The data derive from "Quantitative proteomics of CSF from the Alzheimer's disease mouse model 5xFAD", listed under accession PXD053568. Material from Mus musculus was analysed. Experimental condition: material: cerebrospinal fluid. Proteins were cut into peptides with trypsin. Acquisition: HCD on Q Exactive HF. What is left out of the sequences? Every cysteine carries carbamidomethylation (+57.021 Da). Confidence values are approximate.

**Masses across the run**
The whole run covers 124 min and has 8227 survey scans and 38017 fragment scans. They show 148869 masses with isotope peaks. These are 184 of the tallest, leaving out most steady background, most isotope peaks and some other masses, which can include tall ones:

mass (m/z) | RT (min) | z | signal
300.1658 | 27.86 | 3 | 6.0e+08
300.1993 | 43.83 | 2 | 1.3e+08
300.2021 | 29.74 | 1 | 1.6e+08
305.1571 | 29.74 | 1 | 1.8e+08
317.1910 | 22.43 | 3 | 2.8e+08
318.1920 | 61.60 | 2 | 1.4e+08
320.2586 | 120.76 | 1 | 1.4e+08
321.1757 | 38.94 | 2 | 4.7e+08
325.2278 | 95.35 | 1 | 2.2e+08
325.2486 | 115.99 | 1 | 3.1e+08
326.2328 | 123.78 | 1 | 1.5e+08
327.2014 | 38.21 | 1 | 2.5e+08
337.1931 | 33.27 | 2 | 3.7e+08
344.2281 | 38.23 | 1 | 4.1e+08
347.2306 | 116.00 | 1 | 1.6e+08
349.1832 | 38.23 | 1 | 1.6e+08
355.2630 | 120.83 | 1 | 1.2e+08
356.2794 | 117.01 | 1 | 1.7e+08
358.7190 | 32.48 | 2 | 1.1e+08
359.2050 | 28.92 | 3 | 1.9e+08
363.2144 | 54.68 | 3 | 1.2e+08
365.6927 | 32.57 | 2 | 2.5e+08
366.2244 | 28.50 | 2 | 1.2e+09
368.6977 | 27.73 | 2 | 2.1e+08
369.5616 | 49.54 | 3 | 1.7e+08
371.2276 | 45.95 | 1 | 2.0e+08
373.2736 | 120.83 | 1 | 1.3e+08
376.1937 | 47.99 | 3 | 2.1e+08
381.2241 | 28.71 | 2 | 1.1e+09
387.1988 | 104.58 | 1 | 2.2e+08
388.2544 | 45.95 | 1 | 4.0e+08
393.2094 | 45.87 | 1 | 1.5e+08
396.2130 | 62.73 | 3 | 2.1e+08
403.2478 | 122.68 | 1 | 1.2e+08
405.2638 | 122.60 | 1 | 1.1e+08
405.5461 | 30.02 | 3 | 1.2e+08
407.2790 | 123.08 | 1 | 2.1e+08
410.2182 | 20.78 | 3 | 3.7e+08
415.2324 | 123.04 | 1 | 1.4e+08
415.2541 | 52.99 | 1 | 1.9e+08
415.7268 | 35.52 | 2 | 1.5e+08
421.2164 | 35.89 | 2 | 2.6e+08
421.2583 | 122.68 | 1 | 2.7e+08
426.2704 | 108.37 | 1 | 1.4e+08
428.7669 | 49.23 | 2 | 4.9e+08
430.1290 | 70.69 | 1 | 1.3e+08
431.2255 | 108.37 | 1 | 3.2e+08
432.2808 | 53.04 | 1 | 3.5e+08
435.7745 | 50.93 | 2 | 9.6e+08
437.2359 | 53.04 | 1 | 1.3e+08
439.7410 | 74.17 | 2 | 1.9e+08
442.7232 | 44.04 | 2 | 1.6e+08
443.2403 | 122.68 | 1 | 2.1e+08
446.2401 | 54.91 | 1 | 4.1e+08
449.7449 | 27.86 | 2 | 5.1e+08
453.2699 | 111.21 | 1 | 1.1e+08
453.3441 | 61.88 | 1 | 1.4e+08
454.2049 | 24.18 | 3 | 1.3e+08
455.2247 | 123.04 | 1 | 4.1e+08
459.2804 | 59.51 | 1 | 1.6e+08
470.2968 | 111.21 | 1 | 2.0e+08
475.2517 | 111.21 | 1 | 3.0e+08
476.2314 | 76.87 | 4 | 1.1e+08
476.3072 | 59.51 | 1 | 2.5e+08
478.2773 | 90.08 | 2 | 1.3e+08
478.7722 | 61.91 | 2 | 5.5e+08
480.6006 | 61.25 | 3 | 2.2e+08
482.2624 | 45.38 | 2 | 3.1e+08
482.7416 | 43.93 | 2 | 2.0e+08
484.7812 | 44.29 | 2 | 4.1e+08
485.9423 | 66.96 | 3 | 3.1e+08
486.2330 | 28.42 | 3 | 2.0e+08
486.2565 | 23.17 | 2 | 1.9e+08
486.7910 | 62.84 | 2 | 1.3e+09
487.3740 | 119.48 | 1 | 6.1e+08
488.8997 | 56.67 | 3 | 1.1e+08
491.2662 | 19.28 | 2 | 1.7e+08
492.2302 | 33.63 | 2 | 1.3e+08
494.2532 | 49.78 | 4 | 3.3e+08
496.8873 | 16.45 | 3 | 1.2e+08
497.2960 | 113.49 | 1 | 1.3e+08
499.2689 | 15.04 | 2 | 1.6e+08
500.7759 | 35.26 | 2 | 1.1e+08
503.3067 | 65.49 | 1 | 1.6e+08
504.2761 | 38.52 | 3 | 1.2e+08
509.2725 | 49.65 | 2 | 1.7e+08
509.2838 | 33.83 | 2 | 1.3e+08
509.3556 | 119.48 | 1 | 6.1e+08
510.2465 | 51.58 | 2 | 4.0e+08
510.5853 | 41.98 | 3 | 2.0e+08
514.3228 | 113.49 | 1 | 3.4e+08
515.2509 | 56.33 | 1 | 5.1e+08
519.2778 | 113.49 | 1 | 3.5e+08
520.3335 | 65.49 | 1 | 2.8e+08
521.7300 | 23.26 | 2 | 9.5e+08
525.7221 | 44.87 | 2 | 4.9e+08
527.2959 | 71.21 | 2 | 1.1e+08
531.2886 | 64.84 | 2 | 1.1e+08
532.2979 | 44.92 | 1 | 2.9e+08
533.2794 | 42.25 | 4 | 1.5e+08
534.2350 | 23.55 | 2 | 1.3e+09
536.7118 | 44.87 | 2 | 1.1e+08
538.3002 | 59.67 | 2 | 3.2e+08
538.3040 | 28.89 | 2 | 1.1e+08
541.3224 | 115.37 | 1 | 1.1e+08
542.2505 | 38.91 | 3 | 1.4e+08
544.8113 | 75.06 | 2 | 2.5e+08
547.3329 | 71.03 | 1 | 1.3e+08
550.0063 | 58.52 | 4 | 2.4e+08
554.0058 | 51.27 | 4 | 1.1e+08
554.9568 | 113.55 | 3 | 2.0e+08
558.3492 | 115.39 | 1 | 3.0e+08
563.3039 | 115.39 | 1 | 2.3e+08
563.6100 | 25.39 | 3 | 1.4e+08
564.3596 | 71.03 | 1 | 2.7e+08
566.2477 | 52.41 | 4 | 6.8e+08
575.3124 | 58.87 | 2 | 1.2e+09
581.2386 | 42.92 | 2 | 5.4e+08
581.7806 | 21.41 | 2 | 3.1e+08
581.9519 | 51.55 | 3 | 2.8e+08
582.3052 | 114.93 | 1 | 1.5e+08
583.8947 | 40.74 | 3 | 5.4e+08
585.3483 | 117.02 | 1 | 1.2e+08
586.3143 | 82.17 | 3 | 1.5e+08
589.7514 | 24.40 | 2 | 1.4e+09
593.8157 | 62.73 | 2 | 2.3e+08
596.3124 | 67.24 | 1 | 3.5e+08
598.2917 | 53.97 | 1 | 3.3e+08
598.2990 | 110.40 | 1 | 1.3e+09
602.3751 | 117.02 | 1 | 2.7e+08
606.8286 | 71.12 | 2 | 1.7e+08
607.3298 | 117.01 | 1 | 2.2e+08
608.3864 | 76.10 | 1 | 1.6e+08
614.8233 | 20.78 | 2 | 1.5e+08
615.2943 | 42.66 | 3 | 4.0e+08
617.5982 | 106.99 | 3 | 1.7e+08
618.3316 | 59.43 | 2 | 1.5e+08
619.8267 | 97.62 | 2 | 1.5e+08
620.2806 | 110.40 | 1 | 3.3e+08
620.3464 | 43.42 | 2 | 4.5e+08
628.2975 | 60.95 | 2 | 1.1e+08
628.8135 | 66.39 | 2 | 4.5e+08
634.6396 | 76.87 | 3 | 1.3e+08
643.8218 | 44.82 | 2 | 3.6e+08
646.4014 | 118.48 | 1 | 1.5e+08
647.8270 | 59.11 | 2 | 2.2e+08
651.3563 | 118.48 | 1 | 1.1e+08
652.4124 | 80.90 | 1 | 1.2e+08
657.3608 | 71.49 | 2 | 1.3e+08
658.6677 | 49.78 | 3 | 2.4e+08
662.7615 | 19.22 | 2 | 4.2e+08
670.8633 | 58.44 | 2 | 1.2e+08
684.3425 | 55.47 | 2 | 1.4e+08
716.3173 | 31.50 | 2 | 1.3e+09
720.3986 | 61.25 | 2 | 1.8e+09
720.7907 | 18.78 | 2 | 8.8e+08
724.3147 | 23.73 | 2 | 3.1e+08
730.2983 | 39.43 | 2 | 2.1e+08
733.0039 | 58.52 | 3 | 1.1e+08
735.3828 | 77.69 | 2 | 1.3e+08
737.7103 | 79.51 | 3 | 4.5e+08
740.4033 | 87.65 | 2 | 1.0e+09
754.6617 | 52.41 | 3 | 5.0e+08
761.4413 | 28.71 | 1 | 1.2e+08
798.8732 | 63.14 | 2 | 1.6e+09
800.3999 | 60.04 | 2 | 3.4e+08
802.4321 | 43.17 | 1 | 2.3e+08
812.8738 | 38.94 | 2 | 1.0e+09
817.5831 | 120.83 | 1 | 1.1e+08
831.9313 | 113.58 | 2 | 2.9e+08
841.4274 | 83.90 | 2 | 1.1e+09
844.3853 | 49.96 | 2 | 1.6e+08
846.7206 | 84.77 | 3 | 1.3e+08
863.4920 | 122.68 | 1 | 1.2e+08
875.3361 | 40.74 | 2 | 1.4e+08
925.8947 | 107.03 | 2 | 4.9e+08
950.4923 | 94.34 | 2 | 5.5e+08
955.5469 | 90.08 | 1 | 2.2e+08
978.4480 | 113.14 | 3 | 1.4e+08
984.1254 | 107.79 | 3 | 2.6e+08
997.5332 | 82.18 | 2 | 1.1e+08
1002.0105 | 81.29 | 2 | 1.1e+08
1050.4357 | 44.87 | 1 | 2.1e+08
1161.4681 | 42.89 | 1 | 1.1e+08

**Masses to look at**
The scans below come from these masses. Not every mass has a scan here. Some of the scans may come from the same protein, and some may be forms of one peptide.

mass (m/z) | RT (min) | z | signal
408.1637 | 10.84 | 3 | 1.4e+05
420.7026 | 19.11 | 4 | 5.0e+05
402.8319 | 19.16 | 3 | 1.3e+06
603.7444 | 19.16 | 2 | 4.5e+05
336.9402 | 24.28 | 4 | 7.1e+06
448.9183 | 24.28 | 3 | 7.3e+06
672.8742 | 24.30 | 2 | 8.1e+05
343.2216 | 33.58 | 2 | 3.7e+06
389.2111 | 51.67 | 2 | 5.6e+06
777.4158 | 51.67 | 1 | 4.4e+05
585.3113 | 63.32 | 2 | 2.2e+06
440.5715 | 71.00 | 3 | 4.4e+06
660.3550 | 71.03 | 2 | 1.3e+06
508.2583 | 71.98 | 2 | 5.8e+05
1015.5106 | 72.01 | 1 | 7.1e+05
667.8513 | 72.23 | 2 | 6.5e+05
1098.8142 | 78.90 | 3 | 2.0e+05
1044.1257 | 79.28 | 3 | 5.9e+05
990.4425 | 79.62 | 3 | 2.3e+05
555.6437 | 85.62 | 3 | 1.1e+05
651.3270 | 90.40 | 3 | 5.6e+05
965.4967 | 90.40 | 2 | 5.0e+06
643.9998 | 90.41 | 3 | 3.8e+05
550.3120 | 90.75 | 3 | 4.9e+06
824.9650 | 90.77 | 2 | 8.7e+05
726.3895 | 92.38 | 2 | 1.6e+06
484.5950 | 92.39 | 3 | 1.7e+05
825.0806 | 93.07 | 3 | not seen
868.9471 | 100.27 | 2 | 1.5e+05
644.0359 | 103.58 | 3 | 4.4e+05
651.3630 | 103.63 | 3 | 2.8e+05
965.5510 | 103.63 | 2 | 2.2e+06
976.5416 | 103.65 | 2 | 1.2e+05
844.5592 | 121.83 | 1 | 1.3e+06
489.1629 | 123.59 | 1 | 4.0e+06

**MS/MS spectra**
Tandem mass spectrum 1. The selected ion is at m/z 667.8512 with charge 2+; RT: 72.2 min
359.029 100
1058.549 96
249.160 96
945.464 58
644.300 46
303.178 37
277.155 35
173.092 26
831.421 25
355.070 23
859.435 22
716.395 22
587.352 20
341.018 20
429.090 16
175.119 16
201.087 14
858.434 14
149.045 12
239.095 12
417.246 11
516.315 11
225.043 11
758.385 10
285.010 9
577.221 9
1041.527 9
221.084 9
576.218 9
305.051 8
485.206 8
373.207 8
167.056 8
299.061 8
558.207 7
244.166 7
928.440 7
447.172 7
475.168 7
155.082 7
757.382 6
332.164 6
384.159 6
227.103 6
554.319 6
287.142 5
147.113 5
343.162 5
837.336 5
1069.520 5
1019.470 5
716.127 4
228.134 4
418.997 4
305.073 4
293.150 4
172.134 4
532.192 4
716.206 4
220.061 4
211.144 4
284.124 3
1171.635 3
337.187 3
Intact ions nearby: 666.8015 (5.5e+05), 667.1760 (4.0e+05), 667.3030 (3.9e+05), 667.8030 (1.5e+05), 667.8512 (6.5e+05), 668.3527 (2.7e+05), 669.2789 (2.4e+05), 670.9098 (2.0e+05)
Sequences that fit:
1. YILNDEAVLER: 99%
Explained peaks: internal EA-CO 173.09, y1 175.12, internal EA 201.09, internal LN 228.13, a2 249.16, b2 277.16, internal LND 343.16, y3 417.25, y4 516.32, y5 587.35, y6 716.40, y7 831.42, y8-NH3 928.44, y8 945.46, y9-NH3 1041.53, y9 1058.55, y10 1171.64

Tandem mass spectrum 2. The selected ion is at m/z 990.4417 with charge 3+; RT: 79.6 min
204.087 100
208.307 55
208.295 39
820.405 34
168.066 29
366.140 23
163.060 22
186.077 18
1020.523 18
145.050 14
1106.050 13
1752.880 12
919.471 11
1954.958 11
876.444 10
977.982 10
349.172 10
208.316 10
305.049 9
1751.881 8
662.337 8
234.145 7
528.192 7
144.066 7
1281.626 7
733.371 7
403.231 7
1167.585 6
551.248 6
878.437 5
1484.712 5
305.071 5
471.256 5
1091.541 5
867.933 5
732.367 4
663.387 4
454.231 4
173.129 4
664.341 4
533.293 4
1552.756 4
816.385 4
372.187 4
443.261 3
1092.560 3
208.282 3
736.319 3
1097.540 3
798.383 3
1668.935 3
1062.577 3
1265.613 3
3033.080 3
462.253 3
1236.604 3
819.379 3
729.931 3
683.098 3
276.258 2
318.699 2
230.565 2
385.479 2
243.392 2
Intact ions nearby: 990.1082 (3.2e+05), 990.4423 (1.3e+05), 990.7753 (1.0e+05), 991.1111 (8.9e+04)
Sequences that fit:
1. SLGNVN(+1216.42)FTVSAEALDSK with an M+1 precursor: 90%
Explained peaks: oxonium HexNAc fragment 144.07, oxonium HexNAc-2H2O 168.07, a2 173.13, oxonium HexNAc-H2O 186.08, oxonium HexNAc 204.09, y2 234.15, y3 349.17, oxonium HexHexNAc 366.14, b4 372.19, a5 443.26, b5-NH3 454.23, y4 462.25, b5 471.26, oxonium Hex2HexNAc 528.19, y5 533.29, y6 662.34, b7 732.37, y7 733.37, b8-NH3 816.39, y8 820.41, Y0^2 876.44, y9 919.47, Y1^2 977.98, y10 1020.52, y11 1167.59, y12 1281.63, Y0 1751.88, Y0+i 1752.88, Y1 1954.96

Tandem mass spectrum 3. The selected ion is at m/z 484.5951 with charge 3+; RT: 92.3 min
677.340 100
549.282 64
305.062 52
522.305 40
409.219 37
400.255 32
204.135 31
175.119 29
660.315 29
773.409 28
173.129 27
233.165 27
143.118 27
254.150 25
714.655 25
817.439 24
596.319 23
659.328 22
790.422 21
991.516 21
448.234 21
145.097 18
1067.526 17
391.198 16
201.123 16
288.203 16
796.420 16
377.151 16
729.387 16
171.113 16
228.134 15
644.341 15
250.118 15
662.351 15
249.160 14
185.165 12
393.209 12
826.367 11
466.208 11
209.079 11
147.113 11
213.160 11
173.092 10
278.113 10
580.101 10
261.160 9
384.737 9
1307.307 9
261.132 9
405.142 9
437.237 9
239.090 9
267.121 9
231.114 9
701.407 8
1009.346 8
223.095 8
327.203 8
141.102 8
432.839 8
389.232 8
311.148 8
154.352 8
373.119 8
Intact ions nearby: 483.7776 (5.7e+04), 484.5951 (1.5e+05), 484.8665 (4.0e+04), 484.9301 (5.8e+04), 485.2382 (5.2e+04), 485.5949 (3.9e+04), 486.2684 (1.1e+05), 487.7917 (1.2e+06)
Sequences that fit:
1. ATVLNYLQTCIR: 99%
Explained peaks: a2 145.10, b2 173.09, y1 175.12, b3-H2O 254.15, y2 288.20, internal VLN 327.20, internal LNY 391.20, y3 448.23, y4 549.28, b6-H2O 644.34, y5-H2O 659.33, y5-NH3 660.32, b6 662.35, y5 677.34, y6 790.42, y8 1067.53

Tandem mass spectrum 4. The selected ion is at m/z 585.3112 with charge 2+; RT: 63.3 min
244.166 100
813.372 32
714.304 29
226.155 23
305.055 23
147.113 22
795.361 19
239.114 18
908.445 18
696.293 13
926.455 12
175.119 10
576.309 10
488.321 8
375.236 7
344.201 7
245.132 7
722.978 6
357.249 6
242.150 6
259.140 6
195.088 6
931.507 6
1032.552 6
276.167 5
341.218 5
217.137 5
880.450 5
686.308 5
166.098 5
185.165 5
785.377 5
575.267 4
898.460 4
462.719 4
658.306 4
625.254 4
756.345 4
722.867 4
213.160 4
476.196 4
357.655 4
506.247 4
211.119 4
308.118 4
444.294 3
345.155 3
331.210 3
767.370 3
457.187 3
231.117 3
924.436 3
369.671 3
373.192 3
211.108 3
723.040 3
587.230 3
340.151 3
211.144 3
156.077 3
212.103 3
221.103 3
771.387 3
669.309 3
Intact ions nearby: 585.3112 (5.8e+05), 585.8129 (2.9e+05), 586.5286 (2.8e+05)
Sequences that fit:
1. HTMSWAVIPK: 99%
Explained peaks: y1 147.11, internal VI-CO 185.17, a2 211.12, internal IP 211.14, internal VI 213.16, b2-H2O 221.10, y2-H2O 226.16, b2 239.11, y2 244.17, internal SWA 345.16, y3 357.25, b6^2 357.66, b4 457.19, internal MSWA 476.20, parent-H2O^2 576.31, b5-H2O 625.25, a6 686.31, b6-H2O 696.29, b6 714.30, a7 785.38, b7-H2O 795.36, b7 813.37, a8 898.46, b8-H2O 908.45, b8 926.46, y8 931.51, y9 1032.55

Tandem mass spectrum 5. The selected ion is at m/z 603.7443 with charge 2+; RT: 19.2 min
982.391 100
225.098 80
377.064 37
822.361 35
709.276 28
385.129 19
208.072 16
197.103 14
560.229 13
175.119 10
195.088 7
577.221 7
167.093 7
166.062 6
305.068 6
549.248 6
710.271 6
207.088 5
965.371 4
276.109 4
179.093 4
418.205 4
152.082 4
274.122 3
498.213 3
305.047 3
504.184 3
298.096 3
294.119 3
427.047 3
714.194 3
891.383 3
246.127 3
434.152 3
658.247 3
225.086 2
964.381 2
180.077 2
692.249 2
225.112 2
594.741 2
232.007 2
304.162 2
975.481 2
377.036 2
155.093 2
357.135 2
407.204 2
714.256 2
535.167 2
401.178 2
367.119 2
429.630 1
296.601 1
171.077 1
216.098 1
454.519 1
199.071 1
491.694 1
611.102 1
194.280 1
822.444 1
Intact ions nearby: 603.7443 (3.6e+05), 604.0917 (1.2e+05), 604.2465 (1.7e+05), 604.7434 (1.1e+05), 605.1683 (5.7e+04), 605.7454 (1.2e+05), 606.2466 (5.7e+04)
Sequences that fit:
1. SHCICMNER: 99%
Explained peaks: y1 175.12, a2 197.10, b2-H2O 207.09, b2 225.10, internal CI-CO 246.13, internal CI 274.12, internal HC 298.10, y2 304.16, a3 357.14, b3-H2O 367.12, b3 385.13, y3-NH3 401.18, y3 418.21, internal CIC 434.15, y7^2 491.69, b4 498.21, internal CMNE 535.17, y4 549.25, y8^2 560.23, parent-H2O^2 594.74, b5 658.25, y5-NH3 692.25, y5 709.28, y6 822.36, y7-H2O 964.38, y7-NH3 965.37, y7 982.39

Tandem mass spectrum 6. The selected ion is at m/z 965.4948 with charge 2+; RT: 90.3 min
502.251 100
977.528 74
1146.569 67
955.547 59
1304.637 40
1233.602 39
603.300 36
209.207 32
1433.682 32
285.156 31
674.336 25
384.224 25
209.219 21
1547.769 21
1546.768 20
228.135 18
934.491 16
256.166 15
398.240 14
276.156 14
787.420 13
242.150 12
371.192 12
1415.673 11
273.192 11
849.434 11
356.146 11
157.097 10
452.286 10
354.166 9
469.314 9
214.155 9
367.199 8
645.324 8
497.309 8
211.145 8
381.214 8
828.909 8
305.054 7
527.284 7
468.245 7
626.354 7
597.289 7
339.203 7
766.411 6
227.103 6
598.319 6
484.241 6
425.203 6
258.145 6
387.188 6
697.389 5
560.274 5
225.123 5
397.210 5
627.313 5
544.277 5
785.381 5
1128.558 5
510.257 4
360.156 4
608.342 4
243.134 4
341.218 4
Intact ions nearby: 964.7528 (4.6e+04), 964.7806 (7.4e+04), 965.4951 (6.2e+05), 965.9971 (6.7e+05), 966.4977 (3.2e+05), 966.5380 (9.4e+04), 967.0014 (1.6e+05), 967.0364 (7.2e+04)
Sequences that fit:
1. VGVQLEASPDFLATPEEK: 99%
Explained peaks: b2 157.10, internal QL-CO 214.16, internal LE-H2O 225.12, internal PE 227.10, internal VQ 228.14, internal QL 242.15, internal LE 243.13, b3 256.17, y2-H2O 258.15, y2 276.16, internal GVQ 285.16, internal VQL 341.22, internal PEE 356.15, internal PDF 360.16, b4-NH3 367.20, internal QLE 371.19, b4 384.22, y3-H2O 387.19, internal GVQL 398.24, a5 469.31, y4-H2O 484.24, b5 497.31, y4 502.25, internal PDFLA 544.28, y5 603.30, b6-H2O 608.34, b6 626.35, internal PDFLAT 645.32, y6 674.34, b7 697.39, b8-H2O 766.41, y7 787.42, y15-H2O^2 828.91, y8 934.49, y10-H2O 1128.56, y10 1146.57, y11 1233.60, y12 1304.64, y13-H2O 1415.67, y13 1433.68, y14 1546.77, y14+i 1547.77

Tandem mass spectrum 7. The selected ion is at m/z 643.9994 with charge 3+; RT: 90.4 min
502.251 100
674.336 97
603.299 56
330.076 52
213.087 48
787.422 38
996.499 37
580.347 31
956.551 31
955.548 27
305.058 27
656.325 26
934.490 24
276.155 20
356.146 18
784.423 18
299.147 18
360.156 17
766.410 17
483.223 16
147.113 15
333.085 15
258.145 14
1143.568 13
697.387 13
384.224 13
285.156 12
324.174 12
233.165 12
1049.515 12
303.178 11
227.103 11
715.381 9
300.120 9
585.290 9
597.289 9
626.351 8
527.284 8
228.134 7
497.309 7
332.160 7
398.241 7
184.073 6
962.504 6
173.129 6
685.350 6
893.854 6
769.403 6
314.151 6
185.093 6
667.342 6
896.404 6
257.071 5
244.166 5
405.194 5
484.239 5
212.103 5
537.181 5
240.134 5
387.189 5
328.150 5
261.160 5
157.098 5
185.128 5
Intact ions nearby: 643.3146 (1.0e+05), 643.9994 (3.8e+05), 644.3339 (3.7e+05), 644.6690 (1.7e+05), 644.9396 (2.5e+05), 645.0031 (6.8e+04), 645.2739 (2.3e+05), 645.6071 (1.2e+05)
The same neutral mass as scan 6, at another charge and at about the same time. Recurring here: scan 6's b6, b7, y2, y4, y5, y6, y7 and y8.
Sequences that fit:
1. VGVQLEASPDFLATPEEK: 98%
Explained peaks: y1 147.11, b2 157.10, internal SP 185.09, internal LA 185.13, internal PD 213.09, internal PE 227.10, internal VQ 228.13, internal FL-CO 233.17, y2-H2O 258.15, internal FL 261.16, y2 276.16, internal GVQ 285.16, internal SPD 300.12, internal TPE 328.15, internal PEE 356.15, internal PDF 360.16, b4 384.22, y3-H2O 387.19, internal GVQL 398.24, y3 405.19, y4-H2O 484.24, b5 497.31, y4 502.25, y5-H2O 585.29, y5 603.30, b6 626.35, y6-H2O 656.33, y6 674.34, b7 697.39, b8-H2O 766.41, y7-H2O 769.40, b8 784.42, y7 787.42, y8 934.49, b10 996.50, y9 1049.52, b11 1143.57

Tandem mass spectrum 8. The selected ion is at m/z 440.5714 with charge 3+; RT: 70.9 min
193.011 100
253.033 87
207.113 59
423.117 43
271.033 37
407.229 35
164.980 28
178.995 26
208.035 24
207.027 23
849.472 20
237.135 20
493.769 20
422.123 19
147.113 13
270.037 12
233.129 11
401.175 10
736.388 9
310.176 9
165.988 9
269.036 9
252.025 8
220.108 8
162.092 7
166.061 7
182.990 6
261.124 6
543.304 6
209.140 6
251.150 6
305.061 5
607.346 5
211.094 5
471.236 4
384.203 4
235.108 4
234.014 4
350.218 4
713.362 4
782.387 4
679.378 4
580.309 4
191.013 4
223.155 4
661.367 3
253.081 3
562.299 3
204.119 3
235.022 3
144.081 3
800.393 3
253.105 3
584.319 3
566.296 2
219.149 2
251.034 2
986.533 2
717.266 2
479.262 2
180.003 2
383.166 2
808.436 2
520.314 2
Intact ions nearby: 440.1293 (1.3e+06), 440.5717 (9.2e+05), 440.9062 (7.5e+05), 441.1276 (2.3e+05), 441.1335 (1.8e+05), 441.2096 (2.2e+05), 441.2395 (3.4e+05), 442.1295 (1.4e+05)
Sequences that fit:
1. SFVHLESLPYK: 99%
Explained peaks: y1 147.11, y3^2 204.12, a2 207.11, b2 235.11, y2 310.18, internal VHL 350.22, internal FVH 384.20, y3 407.23, b4 471.24, internal VHLE 479.26, y8^2 493.77, y4 520.31, y9^2 543.30, b5 584.32, y5 607.35, b6 713.36, y6 736.39, b7-H2O 782.39, b7 800.39, y7 849.47, y8 986.53

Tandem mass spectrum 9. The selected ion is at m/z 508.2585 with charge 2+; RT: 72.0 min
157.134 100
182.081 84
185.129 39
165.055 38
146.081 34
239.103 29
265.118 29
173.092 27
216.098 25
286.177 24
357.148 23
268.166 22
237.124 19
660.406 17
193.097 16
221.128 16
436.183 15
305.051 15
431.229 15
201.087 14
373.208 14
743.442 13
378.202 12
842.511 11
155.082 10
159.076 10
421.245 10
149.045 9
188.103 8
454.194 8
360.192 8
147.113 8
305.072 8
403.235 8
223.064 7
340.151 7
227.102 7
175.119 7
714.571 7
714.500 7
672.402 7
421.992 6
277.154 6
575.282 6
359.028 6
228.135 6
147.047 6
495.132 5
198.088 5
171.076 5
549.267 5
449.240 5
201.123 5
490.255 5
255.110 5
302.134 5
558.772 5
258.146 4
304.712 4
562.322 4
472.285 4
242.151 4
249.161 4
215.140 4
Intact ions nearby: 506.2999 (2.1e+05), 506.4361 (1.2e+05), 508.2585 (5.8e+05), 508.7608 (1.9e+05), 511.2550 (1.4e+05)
Sequences that fit:
1. AITYLNTGY: 99%
Explained peaks: a2 157.13, y1 182.08, b2 185.13, y2 239.10, b3-H2O 268.17, b3 286.18, y3 340.15, internal ITY-H2O 360.19, internal ITY 378.20, a4 421.25, b4-H2O 431.23, y4-H2O 436.18, b4 449.24, y4 454.19, y5-H2O 549.27, b5 562.32

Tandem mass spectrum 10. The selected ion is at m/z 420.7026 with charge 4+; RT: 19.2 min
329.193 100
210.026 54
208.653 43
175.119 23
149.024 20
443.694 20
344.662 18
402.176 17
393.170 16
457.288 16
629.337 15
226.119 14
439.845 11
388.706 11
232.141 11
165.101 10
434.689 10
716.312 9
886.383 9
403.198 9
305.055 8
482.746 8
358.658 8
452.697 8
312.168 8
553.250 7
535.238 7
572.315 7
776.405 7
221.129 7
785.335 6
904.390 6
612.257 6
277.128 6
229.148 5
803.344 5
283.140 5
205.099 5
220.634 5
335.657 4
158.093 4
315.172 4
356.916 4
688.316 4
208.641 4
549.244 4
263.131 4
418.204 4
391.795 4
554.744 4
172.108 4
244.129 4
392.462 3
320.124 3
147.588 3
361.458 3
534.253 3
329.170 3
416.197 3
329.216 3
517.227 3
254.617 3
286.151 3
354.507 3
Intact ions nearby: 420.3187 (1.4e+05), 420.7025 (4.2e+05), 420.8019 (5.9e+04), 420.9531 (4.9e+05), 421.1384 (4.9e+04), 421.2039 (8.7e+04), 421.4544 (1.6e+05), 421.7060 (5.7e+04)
Sequences that fit:
1. HRDGSYSTFGDKPGR: 99%
Explained peaks: b2^2 147.59, y1-NH3 158.09, y3^2 165.10, y1 175.12, b3^2 205.10, y4-NH3^2 220.63, y4^2 229.15, y2 232.14, internal DK 244.13, b5^2 277.13, y3-NH3 312.17, y6^2 315.17, internal FGD 320.12, y3 329.19, b6^2 358.66, y7^2 388.71, b7-H2O^2 393.17, b7^2 402.18, parent-H2O^4 416.20, b8-H2O^2 443.69, b8^2 452.70, y4 457.29, y9^2 482.75, b9-H2O^2 517.23, b5-H2O 535.24, b5 553.25, b10^2 554.74, y5 572.32, b11^2 612.26, y6 629.34, a6 688.32, b6 716.31, y7 776.41, b7-H2O 785.34, b7 803.34, b8-H2O 886.38, b8 904.39

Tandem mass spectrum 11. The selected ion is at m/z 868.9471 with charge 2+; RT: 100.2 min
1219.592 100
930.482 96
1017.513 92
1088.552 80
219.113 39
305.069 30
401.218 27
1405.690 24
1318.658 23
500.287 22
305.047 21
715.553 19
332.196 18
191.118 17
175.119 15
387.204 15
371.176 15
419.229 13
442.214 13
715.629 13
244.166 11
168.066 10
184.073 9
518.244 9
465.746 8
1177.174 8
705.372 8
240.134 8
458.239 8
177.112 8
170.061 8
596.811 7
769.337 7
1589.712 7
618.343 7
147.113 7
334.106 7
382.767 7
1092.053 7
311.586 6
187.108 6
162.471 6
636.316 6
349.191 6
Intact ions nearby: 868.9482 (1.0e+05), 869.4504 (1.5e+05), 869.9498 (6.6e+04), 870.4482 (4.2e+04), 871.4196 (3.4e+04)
Sequences that fit:
1. AFLSVMASPQSLCGLR: 99%
Explained peaks: y1 175.12, internal SV 187.11, a2 191.12, b2 219.11, b3 332.20, b4-H2O 401.22, b4 419.23, y8^2 465.75, b5-H2O 500.29, y5 618.34, y6 705.37, y8 930.48, y9 1017.51, y10 1088.55, y11 1219.59, y12 1318.66, y13 1405.69

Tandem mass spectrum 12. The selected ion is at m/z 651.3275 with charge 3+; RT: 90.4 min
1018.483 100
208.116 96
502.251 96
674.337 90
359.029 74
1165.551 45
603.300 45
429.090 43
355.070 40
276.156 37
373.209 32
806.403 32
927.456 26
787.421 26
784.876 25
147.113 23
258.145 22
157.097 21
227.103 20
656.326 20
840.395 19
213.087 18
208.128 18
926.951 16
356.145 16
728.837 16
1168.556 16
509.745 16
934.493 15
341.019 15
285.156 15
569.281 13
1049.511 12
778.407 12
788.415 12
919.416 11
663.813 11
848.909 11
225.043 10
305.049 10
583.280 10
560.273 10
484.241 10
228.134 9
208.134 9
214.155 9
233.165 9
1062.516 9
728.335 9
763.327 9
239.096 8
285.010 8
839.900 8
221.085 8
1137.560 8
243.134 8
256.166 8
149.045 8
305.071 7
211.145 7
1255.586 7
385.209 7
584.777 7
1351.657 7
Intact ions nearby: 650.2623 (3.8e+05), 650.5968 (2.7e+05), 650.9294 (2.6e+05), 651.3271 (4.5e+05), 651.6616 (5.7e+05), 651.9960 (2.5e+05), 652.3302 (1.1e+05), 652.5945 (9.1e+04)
Against scan 7, this peptide measures about 21.98 Da heavier. Recurring here: that scan's b2, y1, y2, y4, y5, y6, y7 and y8. Shifted by that mass: that scan's b10 to 1018.48, b11 to 1165.55.
Sequences that fit:
1. VGVQLEASPDFLATPEEK + a sodium ion in place of a proton (+21.982 Da) (site open): 90%
Explained peaks: y1 147.11, b2 157.10, internal PE 227.10, internal VQ 228.13, internal LE 243.13, b3 256.17, y2-H2O 258.15, y2 276.16, internal GVQ 285.16, internal PEE 356.15, y7-H2O^2 385.21, y4-H2O 484.24, y4 502.25, y10^2 584.78, y5 603.30, y6-H2O 656.33, y12^2 663.81, y6 674.34, y13^2 728.34, y14^2 784.88, y7 787.42, y15-H2O^2 839.90, y15-NH3^2 840.40, y15^2 848.91, y17^2 926.95, y17^2+i 927.46, y8 934.49, b10 1018.48, a11 1137.56, b11 1165.55, y10 1168.56, y11 1255.59

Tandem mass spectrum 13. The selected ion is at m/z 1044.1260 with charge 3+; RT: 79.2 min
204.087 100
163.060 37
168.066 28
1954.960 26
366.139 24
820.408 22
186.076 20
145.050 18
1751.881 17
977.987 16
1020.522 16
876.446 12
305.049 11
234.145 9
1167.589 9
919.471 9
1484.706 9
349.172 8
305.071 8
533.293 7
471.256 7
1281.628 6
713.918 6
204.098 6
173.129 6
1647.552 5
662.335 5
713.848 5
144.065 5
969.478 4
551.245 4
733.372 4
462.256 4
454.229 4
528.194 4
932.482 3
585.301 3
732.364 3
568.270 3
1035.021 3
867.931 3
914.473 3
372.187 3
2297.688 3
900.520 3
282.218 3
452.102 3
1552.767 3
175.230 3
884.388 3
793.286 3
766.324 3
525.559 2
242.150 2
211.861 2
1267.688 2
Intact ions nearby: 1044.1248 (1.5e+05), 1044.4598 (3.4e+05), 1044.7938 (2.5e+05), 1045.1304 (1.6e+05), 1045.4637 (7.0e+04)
Sequences that fit:
1. SLGNVN(+1378.48)FTVSAEALDSK: 90%
Explained peaks: oxonium HexNAc fragment 144.07, oxonium HexNAc-2H2O 168.07, a2 173.13, oxonium HexNAc-H2O 186.08, oxonium HexNAc 204.09, y2 234.15, y3 349.17, oxonium HexHexNAc 366.14, b4 372.19, b5-NH3 454.23, y4 462.26, b5 471.26, oxonium Hex2HexNAc 528.19, y5 533.29, b6-NH3 568.27, b6 585.30, y6 662.34, b7 732.36, y7 733.37, y8 820.41, Y0^2 876.45, b9-H2O 914.47, y9 919.47, b9 932.48, Y1^2 977.99, y10 1020.52, y11 1167.59, y12 1281.63, Y0 1751.88, Y1 1954.96

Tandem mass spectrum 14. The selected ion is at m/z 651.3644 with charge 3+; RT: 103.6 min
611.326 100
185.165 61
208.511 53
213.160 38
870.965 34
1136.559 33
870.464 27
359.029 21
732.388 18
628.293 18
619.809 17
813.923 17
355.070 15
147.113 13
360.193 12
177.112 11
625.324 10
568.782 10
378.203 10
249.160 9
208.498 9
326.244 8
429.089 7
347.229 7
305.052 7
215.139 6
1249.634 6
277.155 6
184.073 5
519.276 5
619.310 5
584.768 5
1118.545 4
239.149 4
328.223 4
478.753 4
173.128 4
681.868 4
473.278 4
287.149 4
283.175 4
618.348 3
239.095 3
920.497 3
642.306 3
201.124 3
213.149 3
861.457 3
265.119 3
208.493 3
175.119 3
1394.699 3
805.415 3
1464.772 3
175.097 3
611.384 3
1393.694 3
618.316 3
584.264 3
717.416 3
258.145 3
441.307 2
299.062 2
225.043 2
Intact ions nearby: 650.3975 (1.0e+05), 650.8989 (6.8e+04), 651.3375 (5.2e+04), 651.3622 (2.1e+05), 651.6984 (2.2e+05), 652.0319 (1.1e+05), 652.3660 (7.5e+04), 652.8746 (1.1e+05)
Sequences that fit:
1. LVLYTILPNGEVVGDTVK, carrying a sodium ion in place of a proton (+21.982 Da) at an undetermined site: 90%
Explained peaks: y1 147.11, a2 185.17, b2 213.16, b3 326.24, internal TIL 328.22, y3 347.23, internal LYT-H2O 360.19, internal LYT 378.20, y5 519.28, y11^2 568.78, y6 618.35, y12^2 625.32, y13^2 681.87, y7 717.42, y14^2 732.39, y15-NH3^2 805.42, y15^2 813.92, y16-H2O^2 861.46, y16^2 870.46, y16^2+i 870.97, y11-H2O 1118.55, y11 1136.56, y12 1249.63

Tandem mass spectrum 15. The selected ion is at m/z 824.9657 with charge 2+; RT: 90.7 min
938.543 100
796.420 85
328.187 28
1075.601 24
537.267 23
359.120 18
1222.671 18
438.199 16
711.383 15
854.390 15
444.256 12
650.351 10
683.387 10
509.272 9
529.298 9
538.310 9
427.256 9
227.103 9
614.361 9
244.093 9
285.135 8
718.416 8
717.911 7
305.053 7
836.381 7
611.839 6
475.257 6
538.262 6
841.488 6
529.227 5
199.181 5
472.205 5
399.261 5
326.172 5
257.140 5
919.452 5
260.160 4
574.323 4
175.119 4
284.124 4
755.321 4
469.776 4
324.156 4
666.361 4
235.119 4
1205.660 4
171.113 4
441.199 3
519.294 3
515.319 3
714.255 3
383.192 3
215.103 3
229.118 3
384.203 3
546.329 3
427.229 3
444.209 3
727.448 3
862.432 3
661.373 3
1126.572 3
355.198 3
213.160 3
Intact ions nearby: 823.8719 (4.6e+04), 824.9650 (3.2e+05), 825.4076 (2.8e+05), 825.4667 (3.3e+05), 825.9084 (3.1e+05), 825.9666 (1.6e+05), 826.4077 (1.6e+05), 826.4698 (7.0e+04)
Sequences that fit:
1. VDLVFHPNIGLPATR: 99%
Explained peaks: internal IG 171.11, y1 175.12, internal LV 213.16, b2 215.10, internal DL 229.12, internal HP 235.12, internal FH-CO 257.14, internal FH 285.14, b3 328.19, internal VFH 384.20, a4 399.26, y4-NH3 427.23, b4 427.26, y4 444.26, y9^2 469.78, internal DLVF 475.26, y10-H2O^2 529.30, a5 546.33, b5 574.32, y11^2 611.84, y6 614.36, y12^2 661.37, a6 683.39, b6 711.38, y13^2 717.91, y13^2+i 718.42, y7 727.45, y8 841.49, y9 938.54, y10 1075.60, b11 1205.66, y11 1222.67

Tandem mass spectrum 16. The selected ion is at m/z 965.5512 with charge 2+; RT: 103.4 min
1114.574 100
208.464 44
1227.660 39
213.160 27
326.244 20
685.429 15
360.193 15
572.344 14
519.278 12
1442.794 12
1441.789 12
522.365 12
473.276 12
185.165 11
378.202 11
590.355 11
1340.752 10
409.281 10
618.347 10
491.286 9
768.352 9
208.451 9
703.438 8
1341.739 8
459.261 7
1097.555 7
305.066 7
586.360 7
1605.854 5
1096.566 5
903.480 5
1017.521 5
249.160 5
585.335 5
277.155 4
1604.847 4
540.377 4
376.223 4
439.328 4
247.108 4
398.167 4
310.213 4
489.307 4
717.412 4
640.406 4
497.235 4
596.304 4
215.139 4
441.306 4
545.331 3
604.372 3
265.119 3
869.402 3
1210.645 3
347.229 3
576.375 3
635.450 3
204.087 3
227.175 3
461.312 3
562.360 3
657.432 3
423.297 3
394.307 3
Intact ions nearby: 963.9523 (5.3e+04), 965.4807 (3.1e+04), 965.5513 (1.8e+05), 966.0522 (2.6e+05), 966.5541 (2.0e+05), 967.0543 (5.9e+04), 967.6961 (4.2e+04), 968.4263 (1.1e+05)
Against scan 14, this peptide measures about 21.98 Da lighter. The peaks in common include scan 14's b2, b3, y3, y5, y6 and y7. Moved by the same mass: that scan's y11 to 1114.57, y12 to 1227.66.
Sequences that fit:
1. LVLYTILPNGEVVGDTVK: 99%
Explained peaks: a2 185.17, b2 213.16, internal TI 215.14, internal IL 227.18, internal YT-H2O 247.11, internal LY-CO 249.16, internal YT 265.12, internal LY 277.16, b3 326.24, y3 347.23, internal LYT-H2O 360.19, internal VLY 376.22, internal LYT 378.20, internal PNGE 398.17, a4 461.31, b4 489.31, internal LYTI 491.29, internal PNGEV 497.24, y5 519.28, a5 562.36, b5-H2O 572.34, b5 590.36, internal PNGEVV 596.30, y6 618.35, b6-H2O 685.43, b6 703.44, y7 717.41, y9 903.48, y10 1017.52, y11-H2O 1096.57, y11-NH3 1097.56, y11 1114.57, y12 1227.66, y13 1340.75, y14 1441.79, y14+i 1442.79, y15 1604.85, y15+i 1605.85

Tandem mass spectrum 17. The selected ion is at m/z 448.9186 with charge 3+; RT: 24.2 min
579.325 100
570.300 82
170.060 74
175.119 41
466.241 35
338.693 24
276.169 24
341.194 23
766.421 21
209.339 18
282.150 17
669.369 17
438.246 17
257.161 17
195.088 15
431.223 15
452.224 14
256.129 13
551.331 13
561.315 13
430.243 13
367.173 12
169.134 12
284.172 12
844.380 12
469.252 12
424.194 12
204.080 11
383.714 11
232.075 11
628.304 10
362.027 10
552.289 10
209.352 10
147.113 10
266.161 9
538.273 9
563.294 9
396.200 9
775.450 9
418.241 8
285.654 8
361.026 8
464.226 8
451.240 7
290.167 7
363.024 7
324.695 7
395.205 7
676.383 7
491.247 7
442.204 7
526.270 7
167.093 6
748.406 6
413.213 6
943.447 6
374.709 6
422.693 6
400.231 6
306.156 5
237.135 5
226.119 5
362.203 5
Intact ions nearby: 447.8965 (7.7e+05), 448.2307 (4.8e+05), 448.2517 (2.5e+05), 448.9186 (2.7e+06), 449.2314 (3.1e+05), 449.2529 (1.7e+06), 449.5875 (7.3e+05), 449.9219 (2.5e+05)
Sequences that fit:
1. AGTHVLPVTQGHK: 99%
Explained peaks: y1 147.11, internal GH-CO 167.09, internal GH 195.09, internal HV 237.14, y2-H2O 266.16, y2 284.17, y5^2 285.65, b6^2 290.17, b7^2 338.69, y3 341.19, b4 367.17, y7-H2O^2 374.71, y7^2 383.71, internal GTHV 395.21, internal TQGH 424.19, a5 438.25, y4-H2O 451.24, y4-NH3 452.22, b5 466.24, y4 469.25, a6 551.33, y5-H2O 552.29, b6-H2O 561.32, y5 570.30, b6 579.33, y6 669.37, b7 676.38, y7-H2O 748.41, y7 766.42, b8 775.45

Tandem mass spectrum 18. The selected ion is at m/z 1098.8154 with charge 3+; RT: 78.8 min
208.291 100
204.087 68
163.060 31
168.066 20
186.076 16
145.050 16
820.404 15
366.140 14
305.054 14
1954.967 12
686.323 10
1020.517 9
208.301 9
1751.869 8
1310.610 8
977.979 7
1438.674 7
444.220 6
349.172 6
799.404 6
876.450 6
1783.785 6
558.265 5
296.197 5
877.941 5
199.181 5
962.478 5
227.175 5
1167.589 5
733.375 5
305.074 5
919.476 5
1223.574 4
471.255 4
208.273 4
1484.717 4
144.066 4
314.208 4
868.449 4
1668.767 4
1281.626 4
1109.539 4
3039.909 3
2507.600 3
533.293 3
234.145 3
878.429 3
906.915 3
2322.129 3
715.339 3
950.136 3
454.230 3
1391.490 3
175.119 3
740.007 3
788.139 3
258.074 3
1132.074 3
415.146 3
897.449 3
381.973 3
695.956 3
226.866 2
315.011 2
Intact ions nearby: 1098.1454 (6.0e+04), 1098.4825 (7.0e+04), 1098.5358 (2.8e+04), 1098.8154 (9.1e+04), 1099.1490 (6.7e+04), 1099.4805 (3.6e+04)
Sequences that fit:
1. SLGNVN(+1540.53)FTVSAEALDSK with an M+2 precursor: 90%
Explained peaks: oxonium HexNAc fragment 144.07, oxonium HexNAc-2H2O 168.07, oxonium HexNAc-H2O 186.08, oxonium HexNAc 204.09, y2 234.15, y3 349.17, oxonium HexHexNAc 366.14, b5-NH3 454.23, b5 471.26, y5 533.29, b7-NH3 715.34, y7 733.38, y8 820.40, Y0^2 876.45, y9 919.48, Y1^2 977.98, y10 1020.52, y11 1167.59, y12 1281.63, Y0 1751.87, Y1 1954.97

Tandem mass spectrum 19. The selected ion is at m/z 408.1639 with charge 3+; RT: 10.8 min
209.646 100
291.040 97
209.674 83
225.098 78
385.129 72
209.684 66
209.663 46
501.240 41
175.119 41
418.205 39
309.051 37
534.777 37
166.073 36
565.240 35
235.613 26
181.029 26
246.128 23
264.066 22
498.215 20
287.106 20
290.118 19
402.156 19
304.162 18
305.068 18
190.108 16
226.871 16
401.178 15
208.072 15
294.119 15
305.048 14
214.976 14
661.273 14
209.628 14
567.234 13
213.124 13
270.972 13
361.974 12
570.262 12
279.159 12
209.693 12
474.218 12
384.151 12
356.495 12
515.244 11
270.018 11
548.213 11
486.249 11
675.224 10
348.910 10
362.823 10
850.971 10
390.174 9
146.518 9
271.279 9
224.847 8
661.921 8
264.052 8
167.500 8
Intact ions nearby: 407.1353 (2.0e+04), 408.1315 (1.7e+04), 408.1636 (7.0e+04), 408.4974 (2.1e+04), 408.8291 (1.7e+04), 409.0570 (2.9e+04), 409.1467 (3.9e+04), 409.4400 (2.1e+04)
Against scan 5, the neutral mass is about 16.00 Da heavier. The peaks in common include scan 5's b2, b3, b4, y1, y2 and y3. Moved by the same mass: scan 5's y4 to 565.24.
Sequences that fit:
1. SHCICM(+15.99)NER: 99%
Explained peaks: y1 175.12, b2 225.10, y2 304.16, b3 385.13, y3-NH3 401.18, parent-H2O^3 402.16, y3 418.21, b4 498.22, y4-CH4SO 501.24, y4-NH3 548.21, y4 565.24, y5-CH4SO 661.27

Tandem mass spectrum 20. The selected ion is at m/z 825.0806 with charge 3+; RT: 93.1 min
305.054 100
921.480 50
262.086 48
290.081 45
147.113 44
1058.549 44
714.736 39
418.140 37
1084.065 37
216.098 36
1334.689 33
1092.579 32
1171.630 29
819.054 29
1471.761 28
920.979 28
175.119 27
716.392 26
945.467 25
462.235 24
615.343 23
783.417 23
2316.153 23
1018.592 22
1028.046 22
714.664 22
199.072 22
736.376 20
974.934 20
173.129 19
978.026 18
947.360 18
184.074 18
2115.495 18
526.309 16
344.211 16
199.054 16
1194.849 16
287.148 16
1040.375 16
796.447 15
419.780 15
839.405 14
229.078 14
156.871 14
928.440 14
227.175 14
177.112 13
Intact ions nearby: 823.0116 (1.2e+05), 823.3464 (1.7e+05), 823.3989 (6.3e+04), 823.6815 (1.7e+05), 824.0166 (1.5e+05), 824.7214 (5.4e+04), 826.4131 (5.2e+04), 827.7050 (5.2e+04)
Sequences that fit:
1. CEQTLAVQAHYILNDEAVLER with an M+1 precursor: 99%
Explained peaks: y1 175.12, a2 262.09, b2 290.08, b3 418.14, y6 716.39, y12^2 736.38, y16^2 920.98, y16^2+i 921.48, y8-NH3 928.44, y8 945.47, y18^2 1028.05, y9 1058.55, y10 1171.63, y11 1334.69, y12 1471.76

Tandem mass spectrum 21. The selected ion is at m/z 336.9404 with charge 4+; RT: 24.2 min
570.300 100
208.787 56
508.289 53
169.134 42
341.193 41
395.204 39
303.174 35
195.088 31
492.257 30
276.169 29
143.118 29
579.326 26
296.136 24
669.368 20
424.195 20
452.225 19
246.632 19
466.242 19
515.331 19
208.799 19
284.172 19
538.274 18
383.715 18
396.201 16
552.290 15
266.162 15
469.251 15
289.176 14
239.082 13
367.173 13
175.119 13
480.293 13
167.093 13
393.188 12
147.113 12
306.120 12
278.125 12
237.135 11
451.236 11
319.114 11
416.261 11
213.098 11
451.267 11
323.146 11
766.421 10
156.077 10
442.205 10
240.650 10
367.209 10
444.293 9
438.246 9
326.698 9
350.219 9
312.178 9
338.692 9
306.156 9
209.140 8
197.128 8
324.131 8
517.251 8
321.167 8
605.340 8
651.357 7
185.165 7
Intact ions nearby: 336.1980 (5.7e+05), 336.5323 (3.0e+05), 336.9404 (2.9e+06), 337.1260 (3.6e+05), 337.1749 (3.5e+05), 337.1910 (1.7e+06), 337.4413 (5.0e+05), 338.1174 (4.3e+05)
Same neutral mass as scan 17, in a different charge state and at about the same time. Shared peaks include scan 17's y1, y2, y3, y4, y5, y6, y7 and y7^2.
Sequences that fit:
1. AGTHVLPVTQGHK: 99%
Explained peaks: y1 147.11, y2-H2O 266.16, internal GTH-H2O 278.13, y2 284.17, internal GTH 296.14, internal QGH 323.15, b7^2 338.69, y3 341.19, internal HVL 350.22, b4 367.17, y7^2 383.72, internal GTHV 395.20, internal TQGH 424.20, a5 438.25, internal THVL 451.27, y4-NH3 452.23, b5 466.24, y4 469.25, y5-H2O 552.29, y5 570.30, b6 579.33, y6-H2O 651.36, y6 669.37, y7 766.42

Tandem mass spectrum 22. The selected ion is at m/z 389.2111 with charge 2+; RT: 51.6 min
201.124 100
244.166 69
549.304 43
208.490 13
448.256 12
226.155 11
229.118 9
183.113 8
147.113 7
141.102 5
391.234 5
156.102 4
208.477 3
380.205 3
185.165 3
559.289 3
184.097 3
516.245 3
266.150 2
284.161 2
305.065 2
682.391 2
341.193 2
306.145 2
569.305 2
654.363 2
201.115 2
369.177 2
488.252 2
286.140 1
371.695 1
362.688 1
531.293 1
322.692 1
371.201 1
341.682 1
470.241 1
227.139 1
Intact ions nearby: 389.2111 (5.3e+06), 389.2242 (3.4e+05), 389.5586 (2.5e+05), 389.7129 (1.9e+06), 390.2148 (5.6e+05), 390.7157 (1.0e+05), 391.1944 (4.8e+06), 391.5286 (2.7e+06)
Sequences that fit:
1. DLTGFPK: 99%
Explained peaks: y1 147.11, a2 201.12, y2-H2O 226.16, y2-NH3 227.14, b2 229.12, y2 244.17, y5-H2O^2 266.15, internal TGF 306.15, y6-H2O^2 322.69, b4-H2O 369.18, parent-H2O^2 380.21, y3 391.23, y4 448.26, b5-H2O 516.25, y5-H2O 531.29, y5 549.30

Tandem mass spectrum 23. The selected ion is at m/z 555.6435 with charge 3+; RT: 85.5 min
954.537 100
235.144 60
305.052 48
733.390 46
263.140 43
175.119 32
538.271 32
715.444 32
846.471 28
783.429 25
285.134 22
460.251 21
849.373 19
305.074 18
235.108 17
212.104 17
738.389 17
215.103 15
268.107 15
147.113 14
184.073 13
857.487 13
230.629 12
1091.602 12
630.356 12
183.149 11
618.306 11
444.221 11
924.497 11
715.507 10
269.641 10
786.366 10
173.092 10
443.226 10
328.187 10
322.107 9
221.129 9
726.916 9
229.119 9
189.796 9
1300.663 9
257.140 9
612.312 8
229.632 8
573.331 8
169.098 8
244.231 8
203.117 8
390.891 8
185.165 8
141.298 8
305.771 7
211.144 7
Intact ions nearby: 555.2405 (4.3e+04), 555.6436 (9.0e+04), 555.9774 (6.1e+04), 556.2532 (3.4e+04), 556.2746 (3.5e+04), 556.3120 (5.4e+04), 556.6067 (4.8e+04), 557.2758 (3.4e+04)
Against scan 15, this peptide measures about 15.99 Da heavier. Recurring here: that scan's b2, b3 and y1. Moved by the same mass: that scan's y4 to 460.25, y6 to 630.36, y8 to 857.49, y9 to 954.54, y10 to 1091.60.
Sequences that fit:
1. VDLVFHPNIGLP(+15.99)ATR: 70%
Explained peaks: y1 175.12, b2 215.10, y4^2 230.63, b3 328.19, y4-NH3 443.23, y4 460.25, y5 573.33, y6 630.36, y14^2 783.43, y8 857.49, y9 954.54, y10 1091.60

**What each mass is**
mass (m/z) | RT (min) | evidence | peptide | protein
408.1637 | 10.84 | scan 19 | SHCICM(+15.99)NER | A2m
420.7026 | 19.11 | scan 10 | HRDGSYSTFGDKPGR | A2m
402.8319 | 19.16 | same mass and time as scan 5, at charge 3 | SHCICMNER | A2m
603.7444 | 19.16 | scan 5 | SHCICMNER | A2m
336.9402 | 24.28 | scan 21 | AGTHVLPVTQGHK | A2m
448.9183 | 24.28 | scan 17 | AGTHVLPVTQGHK | A2m
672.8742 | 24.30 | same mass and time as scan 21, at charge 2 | AGTHVLPVTQGHK | A2m
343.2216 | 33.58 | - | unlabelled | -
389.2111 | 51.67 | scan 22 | DLTGFPK | A2m
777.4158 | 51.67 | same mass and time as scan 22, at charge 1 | DLTGFPK | A2m
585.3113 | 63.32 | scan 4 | HTMSWAVIPK | A2m
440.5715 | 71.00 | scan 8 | SFVHLESLPYK | A2m
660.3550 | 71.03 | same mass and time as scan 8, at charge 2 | SFVHLESLPYK | A2m
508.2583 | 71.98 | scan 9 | AITYLNTGY | A2m
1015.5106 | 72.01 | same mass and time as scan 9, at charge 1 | AITYLNTGY | A2m
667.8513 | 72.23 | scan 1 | YILNDEAVLER | A2m
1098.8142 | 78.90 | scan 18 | SLGNVN(+1540.53)FTVSAEALDSK with an M+2 precursor | A2m
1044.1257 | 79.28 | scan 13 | SLGNVN(+1378.48)FTVSAEALDSK | A2m
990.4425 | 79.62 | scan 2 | SLGNVN(+1216.42)FTVSAEALDSK with an M+1 precursor | A2m
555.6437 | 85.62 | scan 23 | VDLVFHPNIGLP(+15.99)ATR (uncertain) | A2m, if the peptide is right
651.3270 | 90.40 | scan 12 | VGVQLEASPDFLATPEEK + a sodium ion in place of a proton (+21.982 Da) (site open) | A2m
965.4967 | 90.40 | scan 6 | VGVQLEASPDFLATPEEK | A2m
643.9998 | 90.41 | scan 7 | VGVQLEASPDFLATPEEK | A2m
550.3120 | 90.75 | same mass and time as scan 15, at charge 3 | VDLVFHPNIGLPATR | A2m
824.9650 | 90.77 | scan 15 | VDLVFHPNIGLPATR | A2m
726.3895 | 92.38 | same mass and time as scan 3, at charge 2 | ATVLNYLQTCIR | A2m
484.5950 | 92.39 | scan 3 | ATVLNYLQTCIR | A2m
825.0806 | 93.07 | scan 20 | CEQTLAVQAHYILNDEAVLER with an M+1 precursor | A2m
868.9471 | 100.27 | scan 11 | AFLSVMASPQSLCGLR | A2m
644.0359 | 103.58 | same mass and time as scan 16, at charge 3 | LVLYTILPNGEVVGDTVK | A2m
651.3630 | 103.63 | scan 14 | LVLYTILPNGEVVGDTVK + a sodium ion in place of a proton (+21.982 Da) (site open) | A2m
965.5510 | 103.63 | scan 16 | LVLYTILPNGEVVGDTVK | A2m
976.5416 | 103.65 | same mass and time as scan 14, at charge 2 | LVLYTILPNGEVVGDTVK and a sodium ion in place of a proton (+21.982 Da), position not fixed by the fragments | A2m
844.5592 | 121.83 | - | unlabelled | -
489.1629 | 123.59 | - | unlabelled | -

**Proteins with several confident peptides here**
- Scans 1, 2, 3, 4, 5, 6, 7, 8, 9, 10, 11, 12, 13, 14, 15, 16, 17, 18, 19, 20, 21 and 22: 15 peptides of Alpha-2-macroglobulin-P (A2m, Q6GQT1). These scans cover residues 463-473, 476-496, 514-526, 546-563, 574-604, 632-638, 812-841, 845-880, 1004-1012 and 1020-1034 of its 1474 residues. Scan 23 may belong here too.